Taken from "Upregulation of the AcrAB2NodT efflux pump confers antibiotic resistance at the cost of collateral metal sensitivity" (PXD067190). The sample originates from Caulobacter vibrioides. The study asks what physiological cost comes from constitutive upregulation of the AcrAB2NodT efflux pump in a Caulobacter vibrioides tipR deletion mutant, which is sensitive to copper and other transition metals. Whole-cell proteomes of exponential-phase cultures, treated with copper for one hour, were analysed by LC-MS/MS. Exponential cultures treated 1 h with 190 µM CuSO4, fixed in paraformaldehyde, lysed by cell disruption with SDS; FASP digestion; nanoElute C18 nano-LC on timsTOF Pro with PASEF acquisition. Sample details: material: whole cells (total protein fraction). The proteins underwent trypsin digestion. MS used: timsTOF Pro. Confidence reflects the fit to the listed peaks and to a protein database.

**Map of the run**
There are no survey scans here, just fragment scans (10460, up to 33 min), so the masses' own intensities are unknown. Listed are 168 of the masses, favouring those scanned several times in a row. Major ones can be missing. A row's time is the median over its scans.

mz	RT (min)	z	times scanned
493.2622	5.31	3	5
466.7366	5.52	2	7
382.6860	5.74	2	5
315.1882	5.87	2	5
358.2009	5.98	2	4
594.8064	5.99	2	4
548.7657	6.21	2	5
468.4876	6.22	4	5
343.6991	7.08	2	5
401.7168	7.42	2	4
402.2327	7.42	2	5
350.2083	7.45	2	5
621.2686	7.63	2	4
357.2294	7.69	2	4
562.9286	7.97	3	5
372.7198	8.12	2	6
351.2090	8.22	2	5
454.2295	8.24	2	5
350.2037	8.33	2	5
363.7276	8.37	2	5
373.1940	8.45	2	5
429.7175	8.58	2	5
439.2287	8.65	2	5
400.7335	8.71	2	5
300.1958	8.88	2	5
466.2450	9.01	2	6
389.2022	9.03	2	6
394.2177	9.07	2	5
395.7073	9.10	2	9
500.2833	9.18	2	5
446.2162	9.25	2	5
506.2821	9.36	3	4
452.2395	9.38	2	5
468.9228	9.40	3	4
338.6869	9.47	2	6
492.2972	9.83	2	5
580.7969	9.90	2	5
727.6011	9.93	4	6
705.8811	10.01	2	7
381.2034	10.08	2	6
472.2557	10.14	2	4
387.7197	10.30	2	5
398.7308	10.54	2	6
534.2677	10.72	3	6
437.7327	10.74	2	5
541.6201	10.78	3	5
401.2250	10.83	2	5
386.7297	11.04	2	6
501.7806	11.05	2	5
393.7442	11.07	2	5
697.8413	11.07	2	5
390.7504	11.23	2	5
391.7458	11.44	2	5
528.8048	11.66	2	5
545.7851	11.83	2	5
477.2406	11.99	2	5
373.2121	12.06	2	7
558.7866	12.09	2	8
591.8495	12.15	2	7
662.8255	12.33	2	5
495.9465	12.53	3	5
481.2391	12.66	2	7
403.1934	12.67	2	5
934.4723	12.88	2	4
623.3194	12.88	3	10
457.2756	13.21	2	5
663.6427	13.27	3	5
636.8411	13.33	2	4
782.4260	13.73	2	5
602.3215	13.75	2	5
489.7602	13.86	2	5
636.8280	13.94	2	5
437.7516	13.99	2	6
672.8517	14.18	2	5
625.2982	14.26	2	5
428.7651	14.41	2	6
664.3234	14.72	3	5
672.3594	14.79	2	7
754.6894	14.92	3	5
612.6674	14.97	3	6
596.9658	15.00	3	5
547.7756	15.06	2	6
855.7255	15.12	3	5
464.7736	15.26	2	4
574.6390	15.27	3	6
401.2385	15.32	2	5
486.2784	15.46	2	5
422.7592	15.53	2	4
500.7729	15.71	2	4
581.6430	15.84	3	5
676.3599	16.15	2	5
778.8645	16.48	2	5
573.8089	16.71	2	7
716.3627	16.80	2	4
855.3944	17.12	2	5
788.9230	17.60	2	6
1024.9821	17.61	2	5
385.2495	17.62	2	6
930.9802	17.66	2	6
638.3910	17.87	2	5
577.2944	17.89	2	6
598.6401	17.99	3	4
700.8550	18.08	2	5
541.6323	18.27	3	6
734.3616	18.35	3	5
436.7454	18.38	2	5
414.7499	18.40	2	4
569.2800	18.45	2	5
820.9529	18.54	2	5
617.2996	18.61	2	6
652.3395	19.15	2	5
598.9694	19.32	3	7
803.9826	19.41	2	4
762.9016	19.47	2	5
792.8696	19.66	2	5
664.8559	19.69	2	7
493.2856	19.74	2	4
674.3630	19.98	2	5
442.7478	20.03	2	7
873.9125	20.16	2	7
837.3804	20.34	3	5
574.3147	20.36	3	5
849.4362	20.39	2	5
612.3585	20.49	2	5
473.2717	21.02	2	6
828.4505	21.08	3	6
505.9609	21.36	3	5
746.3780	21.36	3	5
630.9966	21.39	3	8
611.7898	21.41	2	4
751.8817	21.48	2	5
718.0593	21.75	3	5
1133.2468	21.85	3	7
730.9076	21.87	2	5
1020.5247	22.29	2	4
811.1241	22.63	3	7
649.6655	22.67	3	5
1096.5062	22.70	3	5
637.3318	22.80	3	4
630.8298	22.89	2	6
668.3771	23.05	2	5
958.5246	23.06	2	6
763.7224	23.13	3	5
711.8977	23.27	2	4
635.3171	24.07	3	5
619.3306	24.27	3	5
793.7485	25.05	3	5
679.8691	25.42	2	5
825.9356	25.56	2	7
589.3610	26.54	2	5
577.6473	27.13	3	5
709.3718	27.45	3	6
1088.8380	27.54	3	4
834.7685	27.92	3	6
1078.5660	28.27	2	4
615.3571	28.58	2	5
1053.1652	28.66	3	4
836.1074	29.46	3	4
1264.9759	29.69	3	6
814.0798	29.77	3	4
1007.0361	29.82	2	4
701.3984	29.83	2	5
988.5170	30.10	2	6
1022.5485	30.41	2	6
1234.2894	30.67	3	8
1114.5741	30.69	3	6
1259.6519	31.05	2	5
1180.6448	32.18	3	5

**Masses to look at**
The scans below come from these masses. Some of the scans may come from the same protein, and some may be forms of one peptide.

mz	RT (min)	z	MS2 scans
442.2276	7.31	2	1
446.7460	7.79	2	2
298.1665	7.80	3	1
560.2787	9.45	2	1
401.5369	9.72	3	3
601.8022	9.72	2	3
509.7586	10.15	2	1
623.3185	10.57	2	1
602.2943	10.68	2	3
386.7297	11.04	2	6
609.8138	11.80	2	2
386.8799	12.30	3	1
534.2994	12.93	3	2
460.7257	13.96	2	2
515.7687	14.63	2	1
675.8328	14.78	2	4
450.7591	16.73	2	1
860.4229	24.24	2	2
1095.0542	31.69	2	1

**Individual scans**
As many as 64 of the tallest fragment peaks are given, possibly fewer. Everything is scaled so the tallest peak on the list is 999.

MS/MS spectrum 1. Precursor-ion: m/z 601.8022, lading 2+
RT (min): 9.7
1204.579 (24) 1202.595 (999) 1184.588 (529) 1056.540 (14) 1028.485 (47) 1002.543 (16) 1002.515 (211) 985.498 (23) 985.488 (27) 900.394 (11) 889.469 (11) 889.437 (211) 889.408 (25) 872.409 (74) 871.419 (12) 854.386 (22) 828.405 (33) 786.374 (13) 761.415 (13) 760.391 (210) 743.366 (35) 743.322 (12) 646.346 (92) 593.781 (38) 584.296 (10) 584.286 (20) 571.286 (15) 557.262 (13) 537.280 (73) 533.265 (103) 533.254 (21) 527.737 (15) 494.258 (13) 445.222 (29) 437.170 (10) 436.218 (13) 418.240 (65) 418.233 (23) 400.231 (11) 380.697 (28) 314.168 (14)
Peaks accounted for: b3 (314.168) | y6^2 (380.697) | y3-H2O (400.231) | y3 (418.240) | y7-H2O^2 (436.218) | y7^2 (445.222) | y4 (533.265) | y9^2 (537.280) | b5 (557.262) | y5 (646.346) | y6-NH3 (743.366) | y6 (760.391) | y7-H2O (871.419) | y7-NH3 (872.409) | y7 (889.437) | y8-NH3 (985.498) | y8 (1002.515) | b9 (1028.485) | y9-NH3 (1056.540) | parent (1202.595)
Likeliest peptide: EALENLDKDR
Conf.: confident

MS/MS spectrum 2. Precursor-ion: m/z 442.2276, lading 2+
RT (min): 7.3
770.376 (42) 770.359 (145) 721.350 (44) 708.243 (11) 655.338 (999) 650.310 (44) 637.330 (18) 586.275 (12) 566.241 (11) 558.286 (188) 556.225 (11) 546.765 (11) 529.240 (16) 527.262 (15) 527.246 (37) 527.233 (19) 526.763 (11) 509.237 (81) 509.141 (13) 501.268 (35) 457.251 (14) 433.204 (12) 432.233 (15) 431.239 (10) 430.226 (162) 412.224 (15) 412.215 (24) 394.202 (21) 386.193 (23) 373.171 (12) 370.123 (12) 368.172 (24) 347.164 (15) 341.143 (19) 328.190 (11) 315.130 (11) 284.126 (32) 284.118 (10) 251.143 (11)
Peaks accounted for: internal PAD (284.126) | internal DPGA (341.143) | y4-H2O (412.215) | y4 (430.226) | y5 (501.268) | internal PGAPAD (509.237) | y6 (558.286) | y7-H2O (637.330) | y7 (655.338) | y8 (770.376)
Likeliest peptide: IDPGAPADK
Conf.: confident

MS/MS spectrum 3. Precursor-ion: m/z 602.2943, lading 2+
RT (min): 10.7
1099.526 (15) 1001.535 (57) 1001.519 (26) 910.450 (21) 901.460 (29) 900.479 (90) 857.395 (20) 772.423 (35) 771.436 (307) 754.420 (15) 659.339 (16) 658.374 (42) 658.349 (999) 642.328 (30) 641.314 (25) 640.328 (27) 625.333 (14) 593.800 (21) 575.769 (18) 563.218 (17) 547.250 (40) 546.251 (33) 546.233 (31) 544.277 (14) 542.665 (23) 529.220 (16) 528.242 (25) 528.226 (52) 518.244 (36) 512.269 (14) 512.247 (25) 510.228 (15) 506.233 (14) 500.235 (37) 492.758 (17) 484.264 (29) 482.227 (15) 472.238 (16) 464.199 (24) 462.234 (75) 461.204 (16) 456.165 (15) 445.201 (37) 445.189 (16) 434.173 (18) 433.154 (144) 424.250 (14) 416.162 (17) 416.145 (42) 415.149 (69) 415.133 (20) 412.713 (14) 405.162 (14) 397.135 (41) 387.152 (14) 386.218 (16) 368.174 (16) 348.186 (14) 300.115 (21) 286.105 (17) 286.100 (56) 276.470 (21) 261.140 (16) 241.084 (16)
Peaks accounted for: b3-H2O (286.105) | y3 (348.186) | y7^2 (386.218) | a4 (405.162) | b4-H2O (415.149) | internal LPVN (424.250) | b4 (433.154) | y4-NH3 (445.201) | y4 (462.234) | y9-NH3^2 (492.758) | internal PVNSN (512.247) | a5 (518.244) | b5-H2O (528.226) | y5-NH3 (544.277) | b5 (546.233) | y6-H2O (640.328) | y6-NH3 (641.314) | y6 (658.349) | y7-NH3 (754.420) | y7 (771.436) | y8 (900.479) | y9 (1001.519)
Likeliest peptide: DSTELPVNSNK
Conf.: confident

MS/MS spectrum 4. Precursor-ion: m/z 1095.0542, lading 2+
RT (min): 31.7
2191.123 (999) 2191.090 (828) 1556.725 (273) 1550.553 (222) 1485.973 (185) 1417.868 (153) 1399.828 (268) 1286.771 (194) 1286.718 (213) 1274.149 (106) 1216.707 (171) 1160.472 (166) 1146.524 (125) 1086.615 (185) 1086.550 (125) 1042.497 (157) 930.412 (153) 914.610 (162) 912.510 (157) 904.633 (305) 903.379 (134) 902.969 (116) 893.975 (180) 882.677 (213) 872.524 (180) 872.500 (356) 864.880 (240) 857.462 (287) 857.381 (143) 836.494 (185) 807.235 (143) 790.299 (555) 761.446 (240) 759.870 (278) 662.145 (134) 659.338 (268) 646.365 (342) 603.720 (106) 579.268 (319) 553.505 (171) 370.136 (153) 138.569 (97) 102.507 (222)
Peaks accounted for: y7 (646.365) | b7 (790.299) | y9 (872.524) | b8 (903.379) | parent-NH3^2 (1086.550) | y13 (1286.718) | y14 (1399.828)
Likeliest peptide: TDSGQDWIAETIIIATGAQAK
Conf.: possible

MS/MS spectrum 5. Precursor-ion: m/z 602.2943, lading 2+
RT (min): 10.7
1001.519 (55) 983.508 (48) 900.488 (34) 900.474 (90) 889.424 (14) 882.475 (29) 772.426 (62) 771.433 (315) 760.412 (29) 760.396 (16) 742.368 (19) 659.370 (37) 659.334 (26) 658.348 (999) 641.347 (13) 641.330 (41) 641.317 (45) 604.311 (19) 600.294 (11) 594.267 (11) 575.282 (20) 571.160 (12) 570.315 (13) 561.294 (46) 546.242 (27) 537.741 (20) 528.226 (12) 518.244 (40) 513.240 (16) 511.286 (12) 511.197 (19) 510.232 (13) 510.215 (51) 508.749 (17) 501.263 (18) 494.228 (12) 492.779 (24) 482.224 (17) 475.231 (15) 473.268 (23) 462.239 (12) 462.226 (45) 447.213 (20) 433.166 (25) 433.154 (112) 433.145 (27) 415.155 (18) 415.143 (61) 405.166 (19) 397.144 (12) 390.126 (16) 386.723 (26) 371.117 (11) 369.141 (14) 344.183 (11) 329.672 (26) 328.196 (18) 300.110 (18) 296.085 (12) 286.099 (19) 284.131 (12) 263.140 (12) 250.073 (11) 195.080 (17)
Same precursor as scan 3 and at about the same time. Shared peaks include scan 3's b4, b5, y4, y6, y7, y8 and y9.
Peaks accounted for: b3-H2O (286.099) | y6^2 (329.672) | b4-H2O (415.143) | b4 (433.154) | y4 (462.226) | y9^2 (501.263) | a5 (518.244) | b5-H2O (528.226) | b5 (546.242) | y5 (561.294) | y6-NH3 (641.330) | y6 (658.348) | b7 (742.368) | y7 (771.433) | y8-H2O (882.475) | y8 (900.474) | y9-H2O (983.508) | y9 (1001.519)
Likeliest peptide: DSTELPVNSNK
Conf.: confident

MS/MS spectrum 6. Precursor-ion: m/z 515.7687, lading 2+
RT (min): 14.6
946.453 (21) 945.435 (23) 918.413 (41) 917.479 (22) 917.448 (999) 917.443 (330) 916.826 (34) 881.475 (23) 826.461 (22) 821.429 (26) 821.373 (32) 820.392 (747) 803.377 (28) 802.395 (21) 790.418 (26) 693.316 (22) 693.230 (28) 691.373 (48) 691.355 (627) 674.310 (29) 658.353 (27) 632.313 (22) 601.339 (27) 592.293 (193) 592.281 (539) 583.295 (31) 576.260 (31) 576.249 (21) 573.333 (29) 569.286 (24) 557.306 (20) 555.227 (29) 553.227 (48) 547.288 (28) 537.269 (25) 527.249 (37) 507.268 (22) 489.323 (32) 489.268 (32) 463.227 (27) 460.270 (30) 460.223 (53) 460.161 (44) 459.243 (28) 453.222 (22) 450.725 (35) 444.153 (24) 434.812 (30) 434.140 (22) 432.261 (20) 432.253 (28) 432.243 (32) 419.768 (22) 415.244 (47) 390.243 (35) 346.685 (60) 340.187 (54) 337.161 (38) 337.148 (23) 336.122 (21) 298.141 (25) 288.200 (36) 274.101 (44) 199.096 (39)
Peaks accounted for: y2 (288.200) | b3 (340.187) | y4 (432.253) | y5 (592.281) | y6 (691.355) | y7-H2O (802.395) | y7-NH3 (803.377) | y7 (820.392) | y8 (917.448)
Likeliest peptide: IPEVC[+57.0215]GSLR
Conf.: confident

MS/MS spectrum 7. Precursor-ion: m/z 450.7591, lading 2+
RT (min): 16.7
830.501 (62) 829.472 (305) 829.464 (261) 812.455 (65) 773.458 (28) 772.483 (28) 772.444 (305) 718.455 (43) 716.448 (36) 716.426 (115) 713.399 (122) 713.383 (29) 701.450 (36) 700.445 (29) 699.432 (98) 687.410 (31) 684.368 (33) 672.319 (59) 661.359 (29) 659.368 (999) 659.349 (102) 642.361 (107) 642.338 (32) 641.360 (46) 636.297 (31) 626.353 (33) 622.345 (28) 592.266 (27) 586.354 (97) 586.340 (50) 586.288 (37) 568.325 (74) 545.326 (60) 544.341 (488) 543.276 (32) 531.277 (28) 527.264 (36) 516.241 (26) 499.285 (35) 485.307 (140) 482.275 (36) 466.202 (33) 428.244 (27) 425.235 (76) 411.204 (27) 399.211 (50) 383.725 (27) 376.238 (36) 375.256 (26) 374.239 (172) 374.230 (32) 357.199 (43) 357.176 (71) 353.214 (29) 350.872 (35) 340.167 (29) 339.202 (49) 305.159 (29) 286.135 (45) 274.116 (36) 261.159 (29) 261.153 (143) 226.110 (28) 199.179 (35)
Peaks accounted for: y2 (261.153) | internal GLD (286.135) | b4 (357.176) | y3 (374.239) | y5 (544.341) | b7-H2O (622.345) | y6-H2O (641.360) | y6-NH3 (642.338) | y6 (659.368) | y7 (772.444) | y8-NH3 (812.455) | y8 (829.472)
Likeliest peptide: AGLDGIINK
Conf.: confident

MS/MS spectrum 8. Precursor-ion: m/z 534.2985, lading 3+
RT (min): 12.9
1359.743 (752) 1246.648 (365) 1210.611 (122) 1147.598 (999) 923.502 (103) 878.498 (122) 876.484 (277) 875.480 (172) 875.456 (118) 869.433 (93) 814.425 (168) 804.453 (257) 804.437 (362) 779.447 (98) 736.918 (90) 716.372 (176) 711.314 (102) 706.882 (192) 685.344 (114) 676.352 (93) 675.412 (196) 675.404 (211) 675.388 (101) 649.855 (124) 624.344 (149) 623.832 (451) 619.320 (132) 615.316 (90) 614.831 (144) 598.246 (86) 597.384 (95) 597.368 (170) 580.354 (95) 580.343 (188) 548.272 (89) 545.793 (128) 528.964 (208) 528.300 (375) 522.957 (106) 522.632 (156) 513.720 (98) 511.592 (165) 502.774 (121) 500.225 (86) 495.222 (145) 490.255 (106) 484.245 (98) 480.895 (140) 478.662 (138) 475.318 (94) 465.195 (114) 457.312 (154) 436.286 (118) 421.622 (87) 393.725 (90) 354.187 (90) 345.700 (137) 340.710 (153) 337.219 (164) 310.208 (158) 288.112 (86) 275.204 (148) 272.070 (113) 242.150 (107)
Peaks accounted for: b2 (242.150) | y2 (275.204) | b3-H2O (337.219) | y7-H2O^2 (393.725) | b4-H2O (436.286) | y4-H2O (457.312) | y4 (475.318) | parent-H2O^3 (528.300) | y10^2 (545.793) | b6-H2O (580.343) | y12-H2O^2 (614.831) | y12-NH3^2 (615.316) | y12^2 (623.832) | y6 (675.404) | y14^2 (736.918) | b8-H2O (779.447) | y7 (804.453) | y8 (875.480) | y11 (1147.598) | y12 (1246.648) | y13 (1359.743)
Likeliest peptide: QILVGSQAEAESIKK
Conf.: possible
Close rivals: QIIVGSQAEAESIKK - possible

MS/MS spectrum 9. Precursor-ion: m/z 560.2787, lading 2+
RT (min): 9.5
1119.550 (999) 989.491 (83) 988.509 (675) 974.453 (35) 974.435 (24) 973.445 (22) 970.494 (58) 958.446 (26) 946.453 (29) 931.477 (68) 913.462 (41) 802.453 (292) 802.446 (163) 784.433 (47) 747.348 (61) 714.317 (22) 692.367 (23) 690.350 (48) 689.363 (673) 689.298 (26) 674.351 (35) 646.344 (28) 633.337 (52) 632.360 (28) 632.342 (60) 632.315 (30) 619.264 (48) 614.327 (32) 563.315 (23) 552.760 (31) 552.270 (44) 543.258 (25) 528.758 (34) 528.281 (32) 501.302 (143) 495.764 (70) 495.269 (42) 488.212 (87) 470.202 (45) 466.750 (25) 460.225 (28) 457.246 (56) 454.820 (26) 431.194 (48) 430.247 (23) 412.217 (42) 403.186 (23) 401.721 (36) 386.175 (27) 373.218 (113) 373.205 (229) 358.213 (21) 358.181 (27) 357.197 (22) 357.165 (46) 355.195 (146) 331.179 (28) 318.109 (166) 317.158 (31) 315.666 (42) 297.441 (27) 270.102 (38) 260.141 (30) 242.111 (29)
Peaks accounted for: internal MK (260.141) | b3 (318.109) | y3-H2O (355.195) | internal MKP (357.197) | y3 (373.205) | y7^2 (401.721) | internal LGMK (430.247) | b4 (431.194) | y8-H2O^2 (457.246) | b5-H2O (470.202) | b5 (488.212) | y4 (501.302) | y5-H2O (614.327) | b6 (619.264) | y5 (632.342) | y6 (689.363) | b7 (747.348) | y7-H2O (784.433) | y7 (802.446) | y8 (931.477) | y9-H2O (970.494) | b9 (973.445) | y9 (988.509) | parent (1119.550)
Likeliest peptide: MGELGMKPEK
Conf.: confident

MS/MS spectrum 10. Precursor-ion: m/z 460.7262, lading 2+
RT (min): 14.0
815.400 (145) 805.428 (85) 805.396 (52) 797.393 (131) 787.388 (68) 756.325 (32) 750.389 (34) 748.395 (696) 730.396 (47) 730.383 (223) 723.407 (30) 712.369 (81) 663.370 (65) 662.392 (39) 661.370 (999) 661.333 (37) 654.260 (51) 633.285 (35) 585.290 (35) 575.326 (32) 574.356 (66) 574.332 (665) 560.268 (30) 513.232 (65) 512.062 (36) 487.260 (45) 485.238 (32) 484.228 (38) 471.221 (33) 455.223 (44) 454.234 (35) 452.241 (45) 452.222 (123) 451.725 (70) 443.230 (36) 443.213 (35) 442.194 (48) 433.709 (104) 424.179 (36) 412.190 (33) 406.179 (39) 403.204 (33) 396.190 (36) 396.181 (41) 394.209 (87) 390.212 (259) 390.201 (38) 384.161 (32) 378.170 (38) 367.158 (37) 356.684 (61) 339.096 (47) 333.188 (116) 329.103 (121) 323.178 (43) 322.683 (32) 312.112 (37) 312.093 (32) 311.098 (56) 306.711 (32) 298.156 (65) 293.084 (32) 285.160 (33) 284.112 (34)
Peaks accounted for: b4-H2O (329.103) | y2 (333.188) | y3 (390.212) | y8-H2O^2 (394.209) | b5-H2O (442.194) | parent-H2O^2 (451.725) | parent-NH3^2 (452.222) | b6-H2O (513.232) | y5 (574.332) | y6 (661.370) | y7-H2O (730.383) | y7 (748.395) | b8-H2O (756.325) | y8 (805.428)
Likeliest peptide: DGSSIAGWK
Conf.: confident

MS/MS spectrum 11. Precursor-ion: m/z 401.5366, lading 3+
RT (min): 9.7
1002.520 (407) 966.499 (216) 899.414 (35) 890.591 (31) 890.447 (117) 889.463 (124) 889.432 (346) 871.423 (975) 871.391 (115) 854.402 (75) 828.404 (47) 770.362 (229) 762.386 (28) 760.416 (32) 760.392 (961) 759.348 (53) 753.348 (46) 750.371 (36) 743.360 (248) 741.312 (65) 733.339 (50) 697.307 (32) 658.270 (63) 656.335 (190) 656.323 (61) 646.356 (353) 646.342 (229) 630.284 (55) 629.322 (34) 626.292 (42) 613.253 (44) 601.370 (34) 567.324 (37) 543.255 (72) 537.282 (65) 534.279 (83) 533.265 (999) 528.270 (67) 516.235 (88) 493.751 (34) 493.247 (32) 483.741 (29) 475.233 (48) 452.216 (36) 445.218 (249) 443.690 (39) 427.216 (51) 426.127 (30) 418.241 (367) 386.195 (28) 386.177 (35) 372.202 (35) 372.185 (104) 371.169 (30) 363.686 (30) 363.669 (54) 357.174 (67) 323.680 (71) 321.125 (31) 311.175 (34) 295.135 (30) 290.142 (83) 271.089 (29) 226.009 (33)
The same neutral mass as scan 1, at another charge and at about the same time. Shared peaks include that scan's y3, y4, y5, y6, y7, y7^2, y8 and y9^2.
Peaks accounted for: y2 (290.142) | y5^2 (323.680) | internal LEN (357.174) | y6-NH3^2 (372.185) | y3 (418.241) | y7^2 (445.218) | y8-NH3^2 (493.247) | y8-NH3^2 13C (493.751) | y4-NH3 (516.235) | y9-H2O^2 (528.270) | y4 (533.265) | y9^2 (537.282) | y5-NH3 (629.322) | y5 (646.356) | y6-NH3 (743.360) | y6 (760.392) | y7-H2O (871.423) | y7 (889.432) | y8 (1002.520)
Likeliest peptide: EALENLDKDR
Conf.: confident

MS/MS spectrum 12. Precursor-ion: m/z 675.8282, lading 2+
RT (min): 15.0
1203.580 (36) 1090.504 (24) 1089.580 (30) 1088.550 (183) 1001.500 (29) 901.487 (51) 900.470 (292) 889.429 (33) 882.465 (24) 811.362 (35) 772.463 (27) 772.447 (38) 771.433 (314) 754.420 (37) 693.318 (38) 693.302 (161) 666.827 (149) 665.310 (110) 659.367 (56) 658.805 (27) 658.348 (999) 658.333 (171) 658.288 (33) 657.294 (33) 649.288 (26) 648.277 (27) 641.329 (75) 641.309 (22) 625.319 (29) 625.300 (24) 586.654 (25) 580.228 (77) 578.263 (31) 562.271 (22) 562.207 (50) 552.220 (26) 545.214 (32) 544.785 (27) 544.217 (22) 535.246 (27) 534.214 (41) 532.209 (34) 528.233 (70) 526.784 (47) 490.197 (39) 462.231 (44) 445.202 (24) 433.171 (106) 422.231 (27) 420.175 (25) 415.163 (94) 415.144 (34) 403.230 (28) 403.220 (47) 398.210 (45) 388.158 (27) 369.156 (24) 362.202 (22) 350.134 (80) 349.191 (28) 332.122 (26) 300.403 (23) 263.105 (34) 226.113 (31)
Compared with scan 3, this peptide measures about 147.07 Da heavier. Recurring here: scan 3's y4, y6, y7 and y8. Moved by the same mass: scan 3's b4 to 580.228 (b5 here), b5 to 693.302 (b6 here).
Peaks accounted for: b2 (263.105) | b3-H2O (332.122) | b3 (350.134) | b4-H2O (433.171) | y4-NH3 (445.202) | y4 (462.231) | y10^2 (544.785) | b5-H2O (562.207) | b5 (580.228) | y6-NH3 (641.329) | y6 (658.348) | a6 (665.310) | parent-H2O^2 (666.827) | b6 (693.302) | y7-NH3 (754.420) | y7 (771.433) | y8-H2O (882.465) | b8 (889.429) | y8 (900.470) | y10 (1088.550) | b10 (1090.504) | y11 (1203.580)
Likeliest peptide: FDSTELPVNSNK
Conf.: confident

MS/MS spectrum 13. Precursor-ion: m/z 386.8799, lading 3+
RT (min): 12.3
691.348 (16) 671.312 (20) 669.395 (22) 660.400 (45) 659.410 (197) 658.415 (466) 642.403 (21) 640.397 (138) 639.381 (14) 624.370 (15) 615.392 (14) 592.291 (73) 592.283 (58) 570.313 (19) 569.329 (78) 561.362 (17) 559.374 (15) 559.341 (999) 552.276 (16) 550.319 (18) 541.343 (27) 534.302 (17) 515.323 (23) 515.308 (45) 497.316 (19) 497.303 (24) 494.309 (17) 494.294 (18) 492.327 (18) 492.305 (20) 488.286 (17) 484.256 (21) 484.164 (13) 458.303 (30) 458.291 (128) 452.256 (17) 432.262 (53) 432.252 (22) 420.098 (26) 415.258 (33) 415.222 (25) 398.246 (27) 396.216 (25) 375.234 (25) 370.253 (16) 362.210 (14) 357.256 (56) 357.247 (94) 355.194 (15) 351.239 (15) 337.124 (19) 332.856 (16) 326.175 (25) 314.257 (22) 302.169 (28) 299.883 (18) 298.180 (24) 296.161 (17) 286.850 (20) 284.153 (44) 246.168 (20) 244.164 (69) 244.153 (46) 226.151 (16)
Against scan 6, the neutral mass is about 128.10 Da heavier. The peaks in common include scan 6's y4, y5 and y6.
Peaks accounted for: b6-H2O^2 (355.194) | y3 (375.234) | y4-NH3 (415.222) | y4 (432.252) | b9-NH3^2 (484.256) | b5-NH3 (550.319) | y5 (592.291) | y6 (691.348)
Likeliest peptide: KIPEVC[+57.0215]GSLR
Conf.: probable

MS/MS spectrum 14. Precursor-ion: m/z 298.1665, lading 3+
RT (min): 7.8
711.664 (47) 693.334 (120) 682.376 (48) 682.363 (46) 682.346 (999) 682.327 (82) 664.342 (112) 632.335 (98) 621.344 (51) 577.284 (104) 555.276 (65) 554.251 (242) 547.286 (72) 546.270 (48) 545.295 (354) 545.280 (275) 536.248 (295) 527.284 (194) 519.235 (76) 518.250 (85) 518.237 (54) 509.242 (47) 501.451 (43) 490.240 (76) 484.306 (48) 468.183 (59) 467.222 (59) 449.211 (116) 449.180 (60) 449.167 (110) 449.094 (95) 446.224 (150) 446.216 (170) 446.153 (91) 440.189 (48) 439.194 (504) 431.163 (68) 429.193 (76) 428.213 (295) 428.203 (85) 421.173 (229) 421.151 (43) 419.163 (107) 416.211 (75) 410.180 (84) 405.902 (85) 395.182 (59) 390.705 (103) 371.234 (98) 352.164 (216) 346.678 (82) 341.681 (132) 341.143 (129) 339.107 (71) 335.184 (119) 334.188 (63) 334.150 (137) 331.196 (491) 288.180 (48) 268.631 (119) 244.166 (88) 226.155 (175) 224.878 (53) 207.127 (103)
Peaks accounted for: y2-H2O (226.155) | y2 (244.166) | y3 (331.196) | internal PHV (334.188) | y6^2 (341.681) | internal HVD (352.164) | y4-H2O (428.213) | y4-NH3 (429.193) | internal HVDS (439.194) | y4 (446.224) | internal PHVD (449.211) | y5-H2O (527.284) | internal PHVDS (536.248) | y5 (545.295) | y6-H2O (664.342) | y6 (682.346)
Likeliest peptide: IPHVDSPK
Conf.: confident

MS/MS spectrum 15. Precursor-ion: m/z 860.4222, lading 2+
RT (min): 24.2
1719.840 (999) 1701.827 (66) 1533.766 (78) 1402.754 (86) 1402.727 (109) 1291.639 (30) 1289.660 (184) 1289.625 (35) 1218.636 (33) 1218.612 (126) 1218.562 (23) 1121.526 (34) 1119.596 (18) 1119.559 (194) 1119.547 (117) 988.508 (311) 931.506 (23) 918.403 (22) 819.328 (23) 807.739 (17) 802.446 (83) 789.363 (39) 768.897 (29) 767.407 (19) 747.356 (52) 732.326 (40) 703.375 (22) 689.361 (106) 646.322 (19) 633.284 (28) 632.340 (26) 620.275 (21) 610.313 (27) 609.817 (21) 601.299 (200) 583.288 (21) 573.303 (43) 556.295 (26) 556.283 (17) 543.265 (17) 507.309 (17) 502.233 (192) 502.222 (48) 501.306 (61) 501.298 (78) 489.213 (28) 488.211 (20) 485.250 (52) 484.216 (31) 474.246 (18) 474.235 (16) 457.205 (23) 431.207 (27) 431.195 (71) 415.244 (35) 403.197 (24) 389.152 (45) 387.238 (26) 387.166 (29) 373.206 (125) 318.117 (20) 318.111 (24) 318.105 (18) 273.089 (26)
Against scan 9, this peptide measures about 600.29 Da heavier. Shared peaks include that scan's y3, y4, y5, y6, y7 and y9. Shifted by that mass: scan 9's b3 to 918.403 (b9 here).
Peaks accounted for: b3 (318.111) | y3 (373.206) | a4 (403.197) | b4 (431.195) | a5 (474.235) | b5-H2O (484.216) | y4 (501.306) | b5 (502.233) | a6 (573.303) | b6-H2O (583.288) | b6 (601.299) | y11^2 (609.817) | y11^2 13C (610.313) | y5 (632.340) | y6 (689.361) | y14^2 (767.407) | b8 (789.363) | y7 (802.446) | b9 (918.403) | y8 (931.506) | y9 (988.508) | y10 (1119.559) | y11 (1218.612) | y12 (1289.660) | y13 (1402.754) | y14 (1533.766) | parent (1719.840)
Likeliest peptide: GEMLAVMGELGMKPEK
Conf.: confident

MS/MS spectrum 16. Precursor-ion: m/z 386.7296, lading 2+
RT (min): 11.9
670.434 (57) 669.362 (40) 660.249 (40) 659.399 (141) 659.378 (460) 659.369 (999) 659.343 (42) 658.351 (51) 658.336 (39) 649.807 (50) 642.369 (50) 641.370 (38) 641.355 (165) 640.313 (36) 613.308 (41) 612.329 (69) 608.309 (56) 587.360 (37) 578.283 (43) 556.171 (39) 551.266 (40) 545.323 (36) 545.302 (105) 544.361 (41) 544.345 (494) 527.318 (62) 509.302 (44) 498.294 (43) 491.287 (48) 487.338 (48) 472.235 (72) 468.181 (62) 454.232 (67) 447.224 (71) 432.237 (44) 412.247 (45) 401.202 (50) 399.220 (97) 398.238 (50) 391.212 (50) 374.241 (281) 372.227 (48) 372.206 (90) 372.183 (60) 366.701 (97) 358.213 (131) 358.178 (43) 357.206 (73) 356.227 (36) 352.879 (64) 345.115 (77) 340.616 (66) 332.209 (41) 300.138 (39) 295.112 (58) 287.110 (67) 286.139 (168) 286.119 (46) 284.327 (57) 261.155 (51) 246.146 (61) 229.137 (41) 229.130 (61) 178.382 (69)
Against scan 7, this peptide measures about 128.06 Da lighter. The peaks in common include that scan's y2, y3, y5 and y6.
Peaks accounted for: y2 (261.155) | b3 (286.139) | y3-H2O (356.227) | y3 (374.241) | internal GIIN (398.238) | b4 (399.220) | y5-NH3 (527.318) | y5 (544.345) | y6-H2O (641.355) | y6 (659.369)
Likeliest peptide: LDGIINK
Conf.: probable

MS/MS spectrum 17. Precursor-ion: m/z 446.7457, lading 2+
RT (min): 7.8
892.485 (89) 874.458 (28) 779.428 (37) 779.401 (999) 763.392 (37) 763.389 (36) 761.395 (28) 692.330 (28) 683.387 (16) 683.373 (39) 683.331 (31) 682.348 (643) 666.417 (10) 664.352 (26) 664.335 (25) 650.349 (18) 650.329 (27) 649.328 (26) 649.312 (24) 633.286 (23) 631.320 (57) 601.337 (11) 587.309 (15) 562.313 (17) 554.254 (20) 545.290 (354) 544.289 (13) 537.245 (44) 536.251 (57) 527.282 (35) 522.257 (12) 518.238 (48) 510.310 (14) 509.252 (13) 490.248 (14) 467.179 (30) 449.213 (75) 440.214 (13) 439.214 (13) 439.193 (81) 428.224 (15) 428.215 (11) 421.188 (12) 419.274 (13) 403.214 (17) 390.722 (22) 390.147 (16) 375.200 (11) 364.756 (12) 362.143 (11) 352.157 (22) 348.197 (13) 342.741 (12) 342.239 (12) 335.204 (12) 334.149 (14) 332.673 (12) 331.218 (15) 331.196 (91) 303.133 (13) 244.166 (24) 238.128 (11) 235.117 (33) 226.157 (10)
The same neutral mass as scan 14, in a different charge state and at about the same time. Recurring here: that scan's y2, y3, y5 and y6.
Peaks accounted for: internal PH (235.117) | y2 (244.166) | y3 (331.196) | y6-H2O^2 (332.673) | b3 (348.197) | internal HVD (352.157) | y4-H2O (428.215) | internal HVDS (439.193) | internal PHVD (449.213) | y5-H2O (527.282) | b5-H2O (544.289) | y5 (545.290) | b6-H2O (631.320) | b6 (649.328) | y6-H2O (664.335) | y6 (682.348) | y7-H2O (761.395) | y7 (779.401) | parent (892.485)
Likeliest peptide: IPHVDSPK
Conf.: confident

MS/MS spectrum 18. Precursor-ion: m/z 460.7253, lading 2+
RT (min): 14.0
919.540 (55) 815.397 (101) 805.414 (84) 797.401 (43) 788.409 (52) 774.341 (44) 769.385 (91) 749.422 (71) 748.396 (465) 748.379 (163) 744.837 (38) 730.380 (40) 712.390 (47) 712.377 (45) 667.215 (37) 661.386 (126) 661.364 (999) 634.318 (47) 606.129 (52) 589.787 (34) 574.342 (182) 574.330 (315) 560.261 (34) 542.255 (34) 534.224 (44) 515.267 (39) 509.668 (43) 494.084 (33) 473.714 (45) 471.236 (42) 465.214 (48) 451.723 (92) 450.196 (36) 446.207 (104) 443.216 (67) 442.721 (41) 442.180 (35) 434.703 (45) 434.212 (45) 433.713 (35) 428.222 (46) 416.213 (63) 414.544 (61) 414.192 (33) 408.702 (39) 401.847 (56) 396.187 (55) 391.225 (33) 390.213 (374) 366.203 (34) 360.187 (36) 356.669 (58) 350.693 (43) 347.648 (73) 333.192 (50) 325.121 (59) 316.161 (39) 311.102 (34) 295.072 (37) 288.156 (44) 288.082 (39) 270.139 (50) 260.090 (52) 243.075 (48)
The same precursor as scan 10 and at about the same time. The peaks in common include that scan's y2, y3, y5, y6, y7 and y8.
Peaks accounted for: b3 (260.090) | internal SSI (288.156) | y2-NH3 (316.161) | y2 (333.192) | y3 (390.213) | parent-H2O^2 (451.723) | y5 (574.330) | y6 (661.364) | y7-H2O (730.380) | y7 (748.396) | b8 (774.341) | y8 (805.414)
Likeliest peptide: DGSSIAGWK
Conf.: confident

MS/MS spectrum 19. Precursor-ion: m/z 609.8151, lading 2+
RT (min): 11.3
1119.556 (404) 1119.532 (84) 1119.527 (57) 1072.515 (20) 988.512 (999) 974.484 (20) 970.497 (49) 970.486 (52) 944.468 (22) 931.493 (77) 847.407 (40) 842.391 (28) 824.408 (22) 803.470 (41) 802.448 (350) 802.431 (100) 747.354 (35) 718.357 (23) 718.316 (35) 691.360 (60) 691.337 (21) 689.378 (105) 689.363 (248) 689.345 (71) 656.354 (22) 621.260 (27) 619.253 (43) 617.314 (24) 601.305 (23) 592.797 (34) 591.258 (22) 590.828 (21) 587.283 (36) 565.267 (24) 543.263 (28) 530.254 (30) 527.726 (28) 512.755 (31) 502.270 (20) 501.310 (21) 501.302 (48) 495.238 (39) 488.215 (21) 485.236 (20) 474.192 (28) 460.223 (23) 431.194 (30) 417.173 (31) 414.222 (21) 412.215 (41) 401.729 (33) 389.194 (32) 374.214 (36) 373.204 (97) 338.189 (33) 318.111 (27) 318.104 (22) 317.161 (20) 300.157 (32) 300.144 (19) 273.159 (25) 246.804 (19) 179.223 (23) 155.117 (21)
Compared with scan 9, this peptide measures about 99.07 Da heavier. Shared peaks include scan 9's y3, y4, y6, y7, y7^2, y8 and y9. Moved by the same mass: that scan's b3 to 417.173 (b4 here), b4 to 530.254 (b5 here), b5 to 587.283 (b6 here), b9 to 1072.515 (b10 here).
Peaks accounted for: internal GEL (300.157) | internal GMK (317.161) | internal MGE (318.111) | y3 (373.204) | y7^2 (401.729) | b4 (417.173) | internal MGEL (431.194) | y4 (501.302) | a5 (502.270) | b5 (530.254) | b6 (587.283) | parent-NH3^2 (601.305) | y6 (689.363) | b7 (718.316) | y7 (802.448) | y8 (931.493) | y9-H2O (970.497) | y9 (988.512) | b10 (1072.515) | y10 (1119.556)
Likeliest peptide: VMGELGMKPEK
Conf.: confident

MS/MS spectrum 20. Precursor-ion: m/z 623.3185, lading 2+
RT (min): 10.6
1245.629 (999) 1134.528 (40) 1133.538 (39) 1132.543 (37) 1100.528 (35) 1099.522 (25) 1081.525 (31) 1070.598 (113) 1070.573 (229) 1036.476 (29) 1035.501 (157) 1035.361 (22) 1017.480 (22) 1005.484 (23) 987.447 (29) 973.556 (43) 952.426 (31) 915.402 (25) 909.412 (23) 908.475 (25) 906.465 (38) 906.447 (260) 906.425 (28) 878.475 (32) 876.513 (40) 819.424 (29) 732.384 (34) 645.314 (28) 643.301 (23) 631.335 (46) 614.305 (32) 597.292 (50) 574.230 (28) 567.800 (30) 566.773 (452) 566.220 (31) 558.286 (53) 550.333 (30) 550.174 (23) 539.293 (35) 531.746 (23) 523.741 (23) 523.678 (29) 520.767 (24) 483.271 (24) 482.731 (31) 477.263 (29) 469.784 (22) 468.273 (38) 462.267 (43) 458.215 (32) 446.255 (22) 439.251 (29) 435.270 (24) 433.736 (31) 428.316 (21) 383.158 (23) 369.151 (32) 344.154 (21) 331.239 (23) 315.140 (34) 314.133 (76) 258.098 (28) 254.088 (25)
Peaks accounted for: internal PES (314.133) | y3 (331.239) | y4 (446.255) | y11^2 (566.773) | b6-H2O (597.292) | parent-H2O^2 (614.305) | y6 (631.335) | y7 (732.384) | y8 (819.424) | y9 (906.447) | b9 (915.402) | y10-H2O (1017.480) | y10 (1035.501) | b11-H2O (1081.525) | b11 (1099.522) | y11 (1132.543) | y11 13C (1133.538) | parent (1245.629)
Likeliest peptide: LPESSTGQDALK
Conf.: confident

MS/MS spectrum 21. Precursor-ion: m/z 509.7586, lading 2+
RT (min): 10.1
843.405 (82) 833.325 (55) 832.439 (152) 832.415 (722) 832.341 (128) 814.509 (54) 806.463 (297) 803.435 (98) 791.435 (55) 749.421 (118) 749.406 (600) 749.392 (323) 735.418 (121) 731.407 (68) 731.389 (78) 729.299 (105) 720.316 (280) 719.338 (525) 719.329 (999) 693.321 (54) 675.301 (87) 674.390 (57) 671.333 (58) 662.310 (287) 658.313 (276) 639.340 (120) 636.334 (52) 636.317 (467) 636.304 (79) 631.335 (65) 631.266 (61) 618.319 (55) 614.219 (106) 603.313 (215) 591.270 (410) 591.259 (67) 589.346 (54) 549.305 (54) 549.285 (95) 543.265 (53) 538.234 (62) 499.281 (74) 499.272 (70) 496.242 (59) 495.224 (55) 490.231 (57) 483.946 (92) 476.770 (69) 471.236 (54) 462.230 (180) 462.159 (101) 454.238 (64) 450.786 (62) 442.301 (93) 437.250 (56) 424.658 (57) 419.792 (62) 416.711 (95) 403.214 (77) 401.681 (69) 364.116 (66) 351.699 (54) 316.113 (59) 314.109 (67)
Peaks accounted for: internal AED (316.113) | y8^2 (416.711) | y4 (462.230) | y5 (591.270) | y6 (662.310) | y7 (719.329) | y8 (832.415)
Likeliest peptide: SVLGAEDATR
Conf.: confident

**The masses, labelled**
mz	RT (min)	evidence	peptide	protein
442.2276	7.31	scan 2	IDPGAPADK	glnA
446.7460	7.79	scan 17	IPHVDSPK	glnA
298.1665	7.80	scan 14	IPHVDSPK	glnA
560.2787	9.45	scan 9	MGELGMKPEK	glnA
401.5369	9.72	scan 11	EALENLDKDR	glnA
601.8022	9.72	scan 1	EALENLDKDR	glnA
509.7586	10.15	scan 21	SVLGAEDATR	ABC transporter, ATP-binding protein (Q9A3A5)
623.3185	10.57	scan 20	LPESSTGQDALK	ABC transporter, ATP-binding protein (Q9A3A5)
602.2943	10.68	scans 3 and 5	DSTELPVNSNK	glnA
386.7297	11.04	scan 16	LDGIINK	glnA
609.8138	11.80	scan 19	VMGELGMKPEK	glnA
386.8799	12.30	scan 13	KIPEVC[+57.0215]GSLR	glnA
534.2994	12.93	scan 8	QILVGSQAEAESIKK (I or L uncertain)	Parvulin-like PPIase (Q9A3Y3)
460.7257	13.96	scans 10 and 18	DGSSIAGWK	glnA
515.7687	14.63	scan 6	IPEVC[+57.0215]GSLR	glnA
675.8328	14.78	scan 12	FDSTELPVNSNK	glnA
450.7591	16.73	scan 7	AGLDGIINK	glnA
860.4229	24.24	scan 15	GEMLAVMGELGMKPEK	glnA
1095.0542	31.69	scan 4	TDSGQDWIAETIIIATGAQAK (uncertain)	trxB, if the peptide is right

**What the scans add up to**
- Scans 1, 2, 3, 5, 6, 7, 9, 10, 11, 12, 13, 14, 15, 16, 17, 18 and 19: 13 peptides of Glutamine synthetase (glnA, A0A290MIA0). These scans cover residues 52-60, 153-164, 195-210, 346-353, 378-395 and 407-426 of its 469 residues.
- Scans 20 and 21: 2 peptides of ABC transporter, ATP-binding protein (CC_3299, Q9A3A5). These scans cover residues 62-71 and 263-274 of its 305 residues.